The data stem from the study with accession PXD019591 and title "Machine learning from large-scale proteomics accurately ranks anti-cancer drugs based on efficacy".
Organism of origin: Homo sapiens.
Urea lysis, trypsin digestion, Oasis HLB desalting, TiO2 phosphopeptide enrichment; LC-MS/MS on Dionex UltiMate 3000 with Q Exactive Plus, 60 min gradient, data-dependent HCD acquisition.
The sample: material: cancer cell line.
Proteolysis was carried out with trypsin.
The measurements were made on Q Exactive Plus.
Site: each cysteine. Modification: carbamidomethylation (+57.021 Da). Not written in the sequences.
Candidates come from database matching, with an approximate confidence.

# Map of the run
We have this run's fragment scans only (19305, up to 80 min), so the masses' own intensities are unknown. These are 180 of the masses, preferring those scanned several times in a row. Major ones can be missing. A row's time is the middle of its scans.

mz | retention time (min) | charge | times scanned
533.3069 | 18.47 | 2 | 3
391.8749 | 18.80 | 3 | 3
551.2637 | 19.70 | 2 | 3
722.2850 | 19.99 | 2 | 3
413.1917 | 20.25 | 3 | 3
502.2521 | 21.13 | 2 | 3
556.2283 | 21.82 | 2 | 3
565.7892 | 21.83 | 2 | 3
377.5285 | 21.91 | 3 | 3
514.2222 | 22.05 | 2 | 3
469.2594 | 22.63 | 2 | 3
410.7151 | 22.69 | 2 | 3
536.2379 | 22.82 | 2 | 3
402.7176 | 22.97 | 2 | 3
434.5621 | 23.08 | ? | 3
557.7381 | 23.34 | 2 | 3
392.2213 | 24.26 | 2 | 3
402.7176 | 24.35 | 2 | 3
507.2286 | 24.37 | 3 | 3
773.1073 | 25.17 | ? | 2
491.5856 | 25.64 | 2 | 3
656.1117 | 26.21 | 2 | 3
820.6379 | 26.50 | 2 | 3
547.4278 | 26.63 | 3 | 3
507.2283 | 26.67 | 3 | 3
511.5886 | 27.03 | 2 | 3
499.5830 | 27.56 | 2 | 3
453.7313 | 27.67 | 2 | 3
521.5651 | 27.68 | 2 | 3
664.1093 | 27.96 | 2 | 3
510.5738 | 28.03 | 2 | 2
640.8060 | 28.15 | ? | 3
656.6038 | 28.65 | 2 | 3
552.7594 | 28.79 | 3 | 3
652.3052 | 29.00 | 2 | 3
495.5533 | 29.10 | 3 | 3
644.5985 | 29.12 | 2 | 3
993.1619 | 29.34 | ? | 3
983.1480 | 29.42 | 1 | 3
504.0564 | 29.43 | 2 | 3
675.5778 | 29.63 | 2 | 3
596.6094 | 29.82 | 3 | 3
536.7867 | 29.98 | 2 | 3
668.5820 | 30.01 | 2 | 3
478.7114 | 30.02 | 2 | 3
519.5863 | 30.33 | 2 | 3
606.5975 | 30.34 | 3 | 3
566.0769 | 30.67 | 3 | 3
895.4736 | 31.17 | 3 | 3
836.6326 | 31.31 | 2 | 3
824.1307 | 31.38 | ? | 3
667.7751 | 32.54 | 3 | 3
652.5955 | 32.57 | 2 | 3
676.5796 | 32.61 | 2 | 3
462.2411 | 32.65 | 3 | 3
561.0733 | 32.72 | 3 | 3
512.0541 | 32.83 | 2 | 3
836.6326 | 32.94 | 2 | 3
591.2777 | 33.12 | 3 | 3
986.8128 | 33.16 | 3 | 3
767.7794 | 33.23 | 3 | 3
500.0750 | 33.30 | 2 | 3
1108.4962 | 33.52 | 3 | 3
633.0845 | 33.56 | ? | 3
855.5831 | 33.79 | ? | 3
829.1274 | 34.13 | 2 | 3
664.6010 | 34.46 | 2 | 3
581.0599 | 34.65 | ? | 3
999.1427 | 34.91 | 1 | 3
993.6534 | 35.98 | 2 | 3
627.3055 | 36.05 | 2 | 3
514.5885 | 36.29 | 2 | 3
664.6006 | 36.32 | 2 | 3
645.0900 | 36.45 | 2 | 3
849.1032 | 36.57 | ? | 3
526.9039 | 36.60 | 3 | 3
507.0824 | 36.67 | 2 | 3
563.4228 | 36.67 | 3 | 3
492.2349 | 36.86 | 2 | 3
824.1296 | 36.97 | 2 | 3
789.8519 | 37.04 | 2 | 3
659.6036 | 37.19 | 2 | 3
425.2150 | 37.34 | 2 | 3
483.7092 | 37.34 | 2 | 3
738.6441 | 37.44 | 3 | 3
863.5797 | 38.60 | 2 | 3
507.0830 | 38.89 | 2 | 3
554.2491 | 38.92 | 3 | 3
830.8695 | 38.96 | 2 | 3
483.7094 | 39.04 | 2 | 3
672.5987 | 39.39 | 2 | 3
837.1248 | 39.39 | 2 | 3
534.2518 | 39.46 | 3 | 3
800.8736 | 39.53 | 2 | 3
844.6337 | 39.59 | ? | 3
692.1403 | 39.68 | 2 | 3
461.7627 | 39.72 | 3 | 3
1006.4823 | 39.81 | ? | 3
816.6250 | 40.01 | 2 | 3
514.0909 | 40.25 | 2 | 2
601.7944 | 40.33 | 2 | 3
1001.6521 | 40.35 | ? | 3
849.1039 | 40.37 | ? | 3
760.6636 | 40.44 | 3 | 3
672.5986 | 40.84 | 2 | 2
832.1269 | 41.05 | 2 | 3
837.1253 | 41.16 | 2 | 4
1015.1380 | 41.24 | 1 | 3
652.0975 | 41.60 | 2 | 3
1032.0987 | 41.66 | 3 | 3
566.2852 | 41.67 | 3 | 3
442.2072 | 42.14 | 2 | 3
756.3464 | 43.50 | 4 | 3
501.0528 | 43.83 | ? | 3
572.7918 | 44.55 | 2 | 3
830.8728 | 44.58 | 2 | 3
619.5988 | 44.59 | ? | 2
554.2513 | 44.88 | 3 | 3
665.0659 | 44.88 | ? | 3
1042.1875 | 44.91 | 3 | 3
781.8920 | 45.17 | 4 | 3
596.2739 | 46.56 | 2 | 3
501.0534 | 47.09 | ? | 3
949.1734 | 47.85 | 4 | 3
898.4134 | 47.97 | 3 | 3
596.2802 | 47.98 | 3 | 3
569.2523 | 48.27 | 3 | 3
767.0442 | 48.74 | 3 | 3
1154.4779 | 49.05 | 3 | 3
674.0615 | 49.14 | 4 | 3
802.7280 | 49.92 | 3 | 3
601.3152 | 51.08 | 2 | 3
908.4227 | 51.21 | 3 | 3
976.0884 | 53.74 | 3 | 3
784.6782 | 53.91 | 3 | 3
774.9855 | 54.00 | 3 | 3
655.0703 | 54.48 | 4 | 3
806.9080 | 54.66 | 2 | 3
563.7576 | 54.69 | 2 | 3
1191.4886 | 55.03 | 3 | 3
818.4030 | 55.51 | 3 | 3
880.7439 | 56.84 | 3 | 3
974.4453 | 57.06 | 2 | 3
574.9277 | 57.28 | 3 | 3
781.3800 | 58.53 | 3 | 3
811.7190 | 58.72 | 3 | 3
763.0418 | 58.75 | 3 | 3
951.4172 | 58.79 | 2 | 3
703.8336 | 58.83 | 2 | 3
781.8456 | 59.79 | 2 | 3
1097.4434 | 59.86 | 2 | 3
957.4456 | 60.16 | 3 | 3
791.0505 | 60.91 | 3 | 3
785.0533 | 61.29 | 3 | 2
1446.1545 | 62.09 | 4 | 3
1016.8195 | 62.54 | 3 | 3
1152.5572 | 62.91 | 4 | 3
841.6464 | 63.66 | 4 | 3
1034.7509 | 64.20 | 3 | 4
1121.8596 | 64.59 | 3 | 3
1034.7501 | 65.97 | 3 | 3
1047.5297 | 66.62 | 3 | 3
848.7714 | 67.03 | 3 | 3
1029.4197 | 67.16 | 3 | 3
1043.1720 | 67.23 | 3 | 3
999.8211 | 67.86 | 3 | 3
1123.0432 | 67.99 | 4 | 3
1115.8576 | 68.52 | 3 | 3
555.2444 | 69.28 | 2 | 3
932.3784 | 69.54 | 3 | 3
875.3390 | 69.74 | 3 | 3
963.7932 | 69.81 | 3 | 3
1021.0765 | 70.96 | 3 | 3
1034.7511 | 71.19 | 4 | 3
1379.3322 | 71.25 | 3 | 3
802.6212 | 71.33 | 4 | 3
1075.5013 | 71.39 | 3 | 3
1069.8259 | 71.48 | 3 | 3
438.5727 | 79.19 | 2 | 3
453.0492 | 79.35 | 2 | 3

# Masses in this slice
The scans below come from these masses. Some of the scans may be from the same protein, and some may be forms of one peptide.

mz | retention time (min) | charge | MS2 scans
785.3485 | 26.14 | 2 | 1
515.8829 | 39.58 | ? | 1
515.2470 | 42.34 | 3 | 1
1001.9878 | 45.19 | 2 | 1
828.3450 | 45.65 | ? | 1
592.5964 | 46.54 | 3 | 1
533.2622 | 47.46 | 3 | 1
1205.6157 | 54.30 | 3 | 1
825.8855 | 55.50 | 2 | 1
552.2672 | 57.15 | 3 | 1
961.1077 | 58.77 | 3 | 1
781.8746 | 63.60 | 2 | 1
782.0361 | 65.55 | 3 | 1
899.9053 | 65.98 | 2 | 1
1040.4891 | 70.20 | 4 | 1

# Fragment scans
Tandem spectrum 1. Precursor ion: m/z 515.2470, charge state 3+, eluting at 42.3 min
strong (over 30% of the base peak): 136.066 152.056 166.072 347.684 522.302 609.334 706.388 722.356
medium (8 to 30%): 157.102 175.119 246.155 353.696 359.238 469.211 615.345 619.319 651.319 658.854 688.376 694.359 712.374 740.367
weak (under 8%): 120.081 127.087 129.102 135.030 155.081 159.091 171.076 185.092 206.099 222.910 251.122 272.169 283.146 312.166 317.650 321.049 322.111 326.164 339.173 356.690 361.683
Proposed peptide: ESNRLS[Phospho]APSYLAR (prob. 85%) or ES[Phospho]NRLSAPSYLAR (prob. 15%)
The peaks do not settle the modification site.
From: Protein salvador homolog 1 (SAV1, Q9H4B6)
Explained peaks (best match):
175.12	y1
246.16	y2
353.70	y6^2+
359.24	y3
469.21	b4-H2O
522.30	y4
609.33	y5
615.35	y11-H3PO4^2+
658.85	y12-H3PO4^2+
688.38	y6-H2O
706.39	y6
740.37	b7-H3PO4

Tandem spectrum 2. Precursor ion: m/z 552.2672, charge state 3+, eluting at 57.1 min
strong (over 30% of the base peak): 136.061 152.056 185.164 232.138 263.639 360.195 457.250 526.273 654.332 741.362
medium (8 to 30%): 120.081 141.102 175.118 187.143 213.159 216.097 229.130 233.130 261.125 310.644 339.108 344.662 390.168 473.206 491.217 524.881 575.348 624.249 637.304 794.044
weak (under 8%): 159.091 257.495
Proposed peptide: LVM[Oxidation]LETLSQS[Phospho]PQGR (prob. 99%)
From: Poly(rC)-binding protein 1 (PCBP1, Q15365)
Explained peaks:
175.12	y1
185.16	a2
213.16	b2
216.10	SQ internal
229.13	y4^2+
232.14	y2
233.13	M[Oxidation]L-CO internal
261.13	M[Oxidation]L internal
263.64	y5-H3PO4^2+
360.20	b3
390.17	M[Oxidation]LE internal
457.25	y4
491.22	M[Oxidation]LET internal
526.27	y5-H3PO4
624.25	y5
654.33	y6-H3PO4
741.36	y7-H3PO4

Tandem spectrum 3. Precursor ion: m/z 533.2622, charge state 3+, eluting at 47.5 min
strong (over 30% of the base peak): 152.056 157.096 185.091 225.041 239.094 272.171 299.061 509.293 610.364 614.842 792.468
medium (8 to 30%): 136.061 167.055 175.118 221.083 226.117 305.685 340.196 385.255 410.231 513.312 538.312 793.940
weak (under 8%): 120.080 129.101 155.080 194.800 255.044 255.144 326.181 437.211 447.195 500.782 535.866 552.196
Proposed peptide: SPSPGGPQLS[Phospho]PQLPR (prob. 99%)
From: Nck-associated protein 5-like (NCKAP5L, Q9HCH0)
Explained peaks:
155.08	PG internal
157.10	a2
175.12	y1
185.09	b2
226.12	PQ internal
255.14	y2-NH3
272.17	y2
305.69	y5^2+
340.20	y6-H3PO4^2+
385.26	y3
437.21	y7-NH3^2+
509.29	y9-H3PO4^2+
513.31	y4
610.36	y5
614.84	y12-H3PO4^2+
792.47	y7-H3PO4

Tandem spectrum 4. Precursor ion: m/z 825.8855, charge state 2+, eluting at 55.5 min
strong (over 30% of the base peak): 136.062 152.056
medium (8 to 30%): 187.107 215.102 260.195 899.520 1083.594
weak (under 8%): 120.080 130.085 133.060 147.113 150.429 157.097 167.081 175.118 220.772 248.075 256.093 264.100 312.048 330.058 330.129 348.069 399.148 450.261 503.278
Proposed peptide: DVDAS[Phospho]PSPLSVQDLK (prob. 98%)
From: SURP and G-patch domain-containing protein 1 (SUGP1, Q8IWZ8)
Explained peaks:
130.09	y1-NH3
147.11	y1
187.11	a2
215.10	b2
260.20	y2
330.13	b3
450.26	y8^2+
503.28	y4
899.52	y8
1083.59	y10

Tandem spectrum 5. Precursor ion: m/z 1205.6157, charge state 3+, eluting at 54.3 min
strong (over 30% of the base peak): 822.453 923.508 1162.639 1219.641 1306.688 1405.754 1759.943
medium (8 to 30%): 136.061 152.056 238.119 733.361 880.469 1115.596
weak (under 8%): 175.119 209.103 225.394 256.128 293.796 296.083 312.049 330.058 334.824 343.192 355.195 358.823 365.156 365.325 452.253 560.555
Proposed peptide: AHSS[Phospho]PASLQLGAVSPGTLTPTGVVSGPAATPTAQHLR (prob. 45%) or AHSSPASLQLGAVS[Phospho]PGTLTPTGVVSGPAATPTAQHLR (prob. 15%) or AHS[Phospho]SPASLQLGAVSPGTLTPTGVVSGPAATPTAQHLR (prob. 10%) or AHSSPASLQLGAVSPGTLT[Phospho]PTGVVSGPAATPTAQHLR (prob. 10%)
The peaks do not settle the modification site.
From: Transcriptional coactivator YAP1 (YAP1, P46937), if the peptide is right
Explained peaks (best match):
175.12	y1
209.10	b2
238.12	PAS-H2O internal
256.13	PAS internal
355.20	AVSP internal
365.16	b4-H3PO4
733.36	b8-H3PO4
822.45	y7
880.47	y18^2+
923.51	y8
1162.64	y11
1219.64	y12
1306.69	y13
1405.75	y14
1759.94	y18

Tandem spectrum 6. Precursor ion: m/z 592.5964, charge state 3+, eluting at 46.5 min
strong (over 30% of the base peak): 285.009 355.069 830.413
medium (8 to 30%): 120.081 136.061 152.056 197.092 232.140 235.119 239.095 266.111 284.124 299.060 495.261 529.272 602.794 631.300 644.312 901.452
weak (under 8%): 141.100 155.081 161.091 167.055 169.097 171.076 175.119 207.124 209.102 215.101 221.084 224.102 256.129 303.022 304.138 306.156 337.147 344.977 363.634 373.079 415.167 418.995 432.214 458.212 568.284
Proposed peptide: [Acetyl]-ATSATS[Phospho]PHAPGFPAEGR (prob. 95%)
From: tRNA:m(4)X modification enzyme TRM13 homolog (TRMT13, Q9NUP7)
Explained peaks:
120.08	imm. F
175.12	y1
197.09	b2-H2O
215.10	b2
232.14	y2
284.12	b3-H2O
306.16	PHA internal
529.27	y5
568.28	y11^2+
602.79	y12-H3PO4^2+
830.41	y8
901.45	y9

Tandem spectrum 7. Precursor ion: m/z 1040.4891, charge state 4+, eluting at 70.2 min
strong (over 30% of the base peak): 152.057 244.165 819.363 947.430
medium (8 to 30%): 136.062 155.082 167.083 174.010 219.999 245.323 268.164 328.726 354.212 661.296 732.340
Proposed peptide: GPLPSPTAGLEESSGQGPSS[Phospho]PVALLGQVQDFQQSAECQPK (prob. 25%) or GPLPS[Phospho]PTAGLEESSGQGPSSPVALLGQVQDFQQSAECQPK (prob. 15%) or GPLPSPTAGLEESSGQGPS[Phospho]SPVALLGQVQDFQQSAECQPK (prob. 5%) or GPLPSPTAGLEES[Phospho]SGQGPSSPVALLGQVQDFQQSAECQPK (prob. 5%)
The peaks do not settle the modification site.
From: Pleckstrin homology domain-containing family G member 3 (PLEKHG3, A1L390), if the peptide is right
Explained peaks (best match):
155.08	b2
244.17	y2
268.16	b3
354.21	y3-H2O
661.30	y5
732.34	y6
819.36	y7
947.43	y8

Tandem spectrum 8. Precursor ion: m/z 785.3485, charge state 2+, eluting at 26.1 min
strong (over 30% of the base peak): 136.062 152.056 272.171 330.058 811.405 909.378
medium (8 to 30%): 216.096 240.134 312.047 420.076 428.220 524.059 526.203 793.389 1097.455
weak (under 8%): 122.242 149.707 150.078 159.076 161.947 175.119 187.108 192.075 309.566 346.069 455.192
Proposed peptide: ASVSQTSPQSASS[Phospho]PR (prob. 80%) or ASVSQTSPQSAS[Phospho]SPR (prob. 5%)
The peaks do not settle the modification site.
From: RB1-inducible coiled-coil protein 1 (RB1CC1, Q8TDY2)
Explained peaks (best match):
159.08	b2
175.12	y1
187.11	SV internal
216.10	SQ internal
240.13	b3-H2O
272.17	y2
428.22	y4-H3PO4
455.19	y8^2+
526.20	y4
811.41	y8-H3PO4
909.38	y8
1097.46	y10

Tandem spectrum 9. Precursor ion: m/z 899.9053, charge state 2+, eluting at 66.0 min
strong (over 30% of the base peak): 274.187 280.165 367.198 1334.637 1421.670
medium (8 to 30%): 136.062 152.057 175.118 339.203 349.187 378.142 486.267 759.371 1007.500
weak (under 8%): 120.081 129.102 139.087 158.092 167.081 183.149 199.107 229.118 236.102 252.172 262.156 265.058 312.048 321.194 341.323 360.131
Proposed peptide: S[Phospho]PLSPTETFSWPDVR (prob. 99%)
From: Pleckstrin homology domain-containing family G member 3 (PLEKHG3, A1L390)
Explained peaks:
120.08	imm. F
158.09	y1-NH3
167.08	b2-H3PO4
175.12	y1
199.11	PT internal
265.06	b2
274.19	y2
280.17	b3-H3PO4
360.13	b3-H2O
367.20	b4-H3PO4
378.14	b3
486.27	y4
759.37	y6
1007.50	y8
1334.64	y11
1421.67	y12

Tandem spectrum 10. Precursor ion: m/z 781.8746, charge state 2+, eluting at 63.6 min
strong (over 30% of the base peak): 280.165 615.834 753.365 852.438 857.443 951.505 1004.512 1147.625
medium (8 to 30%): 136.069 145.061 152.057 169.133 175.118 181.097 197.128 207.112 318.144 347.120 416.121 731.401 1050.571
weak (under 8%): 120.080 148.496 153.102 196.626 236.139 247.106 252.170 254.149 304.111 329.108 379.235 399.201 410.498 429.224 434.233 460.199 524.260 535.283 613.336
Proposed peptide: AYT[Phospho]PVVVTQWYR (prob. 99%)
From: Cyclin-dependent kinase 11A (CDK11A, Q9UQ88)
Explained peaks:
169.13	PV-CO internal
175.12	y1
197.13	PV internal
207.11	a2
318.14	b3-H3PO4
416.12	b3
524.26	y3
613.34	b6-H3PO4
615.83	y10-H3PO4^2+
753.37	y5
852.44	y6
951.51	y7
1050.57	y8
1147.63	y9

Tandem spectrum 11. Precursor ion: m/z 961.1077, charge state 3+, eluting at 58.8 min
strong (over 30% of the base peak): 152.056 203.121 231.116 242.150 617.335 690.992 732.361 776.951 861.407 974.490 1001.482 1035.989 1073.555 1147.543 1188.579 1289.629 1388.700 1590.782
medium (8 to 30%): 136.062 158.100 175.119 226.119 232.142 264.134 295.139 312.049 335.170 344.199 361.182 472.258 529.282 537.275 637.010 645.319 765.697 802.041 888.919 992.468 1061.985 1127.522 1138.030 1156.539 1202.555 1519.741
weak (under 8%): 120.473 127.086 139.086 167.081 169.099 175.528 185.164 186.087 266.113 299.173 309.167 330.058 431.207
Proposed peptide: MVIQGPSS[Phospho]PQGEAMVTDVLEDQKEGR (prob. 98%)
From: TP53-binding protein 1 (TP53BP1, Q12888)
Explained peaks:
175.12	y1
186.09	QG internal
203.12	a2
226.12	PQ internal
231.12	b2
232.14	y2
242.15	IQ internal
299.17	IQG internal
309.17	y5^2+
344.20	b3
361.18	y3
431.21	y7^2+
472.26	b4
529.28	b5
537.28	y9^2+
617.34	y5
645.32	y11^2+
732.36	y6
861.41	y7
888.92	y16^2+
974.49	y8
992.47	y18-H2O^2+
1001.48	y18^2+
1035.99	y19-H3PO4^2+
1073.56	y9
1156.54	y22-H3PO4^2+
1188.58	y10
1289.63	y11
1388.70	y12
1519.74	y13
1590.78	y14

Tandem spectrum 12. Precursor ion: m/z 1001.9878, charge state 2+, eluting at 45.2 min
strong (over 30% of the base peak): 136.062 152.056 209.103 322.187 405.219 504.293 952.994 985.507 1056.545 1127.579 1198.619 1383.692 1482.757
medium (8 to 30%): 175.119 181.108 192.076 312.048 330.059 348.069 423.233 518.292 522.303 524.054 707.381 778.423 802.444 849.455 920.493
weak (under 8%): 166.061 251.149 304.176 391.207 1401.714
Proposed peptide: AHLTVGQAAAGGS[Phospho]GNLLTER (prob. 98%)
From: Plakophilin-2 (PKP2, Q99959)
Explained peaks:
175.12	y1
181.11	a2
209.10	b2
251.15	HL internal
304.18	b3-H2O
322.19	b3
405.22	b4-H2O
423.23	b4
504.29	b5-H2O
518.29	y4
522.30	b5
707.38	b7
778.42	b8
802.44	y7
849.46	b9
920.49	b10
952.99	parent-H3PO4^2+
985.51	y10-H3PO4
1056.55	y11-H3PO4
1127.58	y12-H3PO4
1198.62	y13-H3PO4
1383.69	y15-H3PO4
1482.76	y16-H3PO4

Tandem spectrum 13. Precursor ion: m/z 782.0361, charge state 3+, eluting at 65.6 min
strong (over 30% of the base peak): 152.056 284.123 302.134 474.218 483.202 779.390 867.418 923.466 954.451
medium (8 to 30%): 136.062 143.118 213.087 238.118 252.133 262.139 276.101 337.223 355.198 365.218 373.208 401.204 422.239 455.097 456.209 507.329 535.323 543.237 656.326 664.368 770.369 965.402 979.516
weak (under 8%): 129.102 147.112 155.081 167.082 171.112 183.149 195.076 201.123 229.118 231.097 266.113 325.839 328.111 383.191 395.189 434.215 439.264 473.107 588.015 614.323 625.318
Proposed peptide: ETAVPGPLGIEDISPNLS[Phospho]PDDK (prob. 99%)
From: TP53-binding protein 1 (TP53BP1, Q12888)
Explained peaks:
129.10	y1-H2O
143.12	AV-CO internal
147.11	y1
155.08	PG internal
171.11	AV internal
201.12	IS internal
213.09	b2-H2O
229.12	DI internal
231.10	b2
252.13	PGP internal
262.14	y2
284.12	b3-H2O
302.13	b3
328.11	PDD internal
365.22	PGPL internal
373.21	a4
383.19	b4-H2O
401.20	b4
422.24	PGPLG internal
434.22	y8-H3PO4^2+
456.21	y4-H2O
474.22	y4
483.20	y8^2+
535.32	PGPLGI internal
543.24	y5-H3PO4
625.32	PLGIED internal
656.33	y6-H3PO4
770.37	y7-H3PO4
867.42	y8-H3PO4
923.47	y18-H3PO4^2+
954.45	y9-H3PO4
965.40	y8

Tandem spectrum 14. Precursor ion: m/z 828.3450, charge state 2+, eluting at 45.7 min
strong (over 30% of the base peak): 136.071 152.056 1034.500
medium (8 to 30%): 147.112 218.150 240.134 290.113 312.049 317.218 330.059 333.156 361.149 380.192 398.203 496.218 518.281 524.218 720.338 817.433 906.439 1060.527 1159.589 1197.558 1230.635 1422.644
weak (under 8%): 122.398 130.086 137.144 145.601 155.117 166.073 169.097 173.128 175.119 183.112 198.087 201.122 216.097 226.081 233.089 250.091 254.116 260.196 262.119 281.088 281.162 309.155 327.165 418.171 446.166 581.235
Proposed peptide: YS[Phospho]GAYGASVSDEELK (prob. 99%)
From: MICOS complex subunit MIC19 (CHCHD3, Q9NX63)
Explained peaks:
130.09	y1-NH3
147.11	y1
198.09	GAS-H2O internal
216.10	GAS internal
233.09	b2-H3PO4
260.20	y2
290.11	b3-H3PO4
361.15	b4-H3PO4
518.28	y4
524.22	b5-H3PO4
581.24	b6-H3PO4
720.34	y6
906.44	y8
1034.50	y10
1197.56	y11

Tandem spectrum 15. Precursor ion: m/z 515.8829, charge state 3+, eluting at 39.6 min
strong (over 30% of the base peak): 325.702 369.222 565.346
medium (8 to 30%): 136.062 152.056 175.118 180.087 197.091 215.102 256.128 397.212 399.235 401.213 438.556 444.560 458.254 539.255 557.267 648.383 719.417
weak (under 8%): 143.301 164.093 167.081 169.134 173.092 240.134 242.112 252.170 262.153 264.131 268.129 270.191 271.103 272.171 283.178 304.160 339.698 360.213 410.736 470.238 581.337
Proposed peptide: RLEIS[Phospho]PDSS[Phospho]PER (prob. 85%) or RLEIS[Phospho]PDS[Phospho]SPER (prob. 15%)
The peaks do not settle the modification site.
From: Plakophilin-2 (PKP2, Q99959)
Explained peaks (best match):
175.12	y1
270.19	b2
304.16	y2
339.70	b6-H3PO4^2+
397.21	b7-H3PO4^2+
399.24	b3
401.21	y3
470.24	y4-H3PO4
557.27	y5-H3PO4
581.34	b5-H3PO4

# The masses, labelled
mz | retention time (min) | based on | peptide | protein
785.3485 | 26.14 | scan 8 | ASVSQTSPQSASS[Phospho]PR (site uncertain) | RB1CC1
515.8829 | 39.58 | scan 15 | RLEIS[Phospho]PDSS[Phospho]PER (site uncertain) | PKP2
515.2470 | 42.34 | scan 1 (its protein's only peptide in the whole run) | ESNRLS[Phospho]APSYLAR (site uncertain) | SAV1 (rests on one peptide)
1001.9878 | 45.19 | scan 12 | AHLTVGQAAAGGS[Phospho]GNLLTER | PKP2
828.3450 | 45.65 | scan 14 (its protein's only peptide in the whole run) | YS[Phospho]GAYGASVSDEELK | CHCHD3 (rests on one peptide)
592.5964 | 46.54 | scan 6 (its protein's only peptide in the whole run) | [Acetyl]-ATSATS[Phospho]PHAPGFPAEGR | TRMT13 (rests on one peptide)
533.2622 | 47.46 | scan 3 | SPSPGGPQLS[Phospho]PQLPR | NCKAP5L
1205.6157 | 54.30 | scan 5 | AHSS[Phospho]PASLQLGAVSPGTLTPTGVVSGPAATPTAQHLR (only a guess) | YAP1, if the peptide is right
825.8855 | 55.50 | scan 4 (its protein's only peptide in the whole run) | DVDAS[Phospho]PSPLSVQDLK | SUGP1 (rests on one peptide)
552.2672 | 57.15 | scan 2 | LVM[Oxidation]LETLSQS[Phospho]PQGR | PCBP1
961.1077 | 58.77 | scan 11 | MVIQGPSS[Phospho]PQGEAMVTDVLEDQKEGR | TP53BP1
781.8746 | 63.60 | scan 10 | AYT[Phospho]PVVVTQWYR | CDK11A
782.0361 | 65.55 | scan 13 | ETAVPGPLGIEDISPNLS[Phospho]PDDK | TP53BP1
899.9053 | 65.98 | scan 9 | S[Phospho]PLSPTETFSWPDVR | PLEKHG3
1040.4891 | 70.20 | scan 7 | GPLPSPTAGLEESSGQGPSS[Phospho]PVALLGQVQDFQQSAECQPK (only a guess) | PLEKHG3, if the peptide is right

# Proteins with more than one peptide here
- Scans 11 and 13: 2 peptides of TP53-binding protein 1 (TP53BP1, Q12888). These scans cover residues 1107-1132 and 1413-1434 of its 1972 residues.
- Scans 12 and 15: 2 peptides of Plakophilin-2 (PKP2, Q99959). These scans cover residues 147-158 and 317-336 of its 881 residues.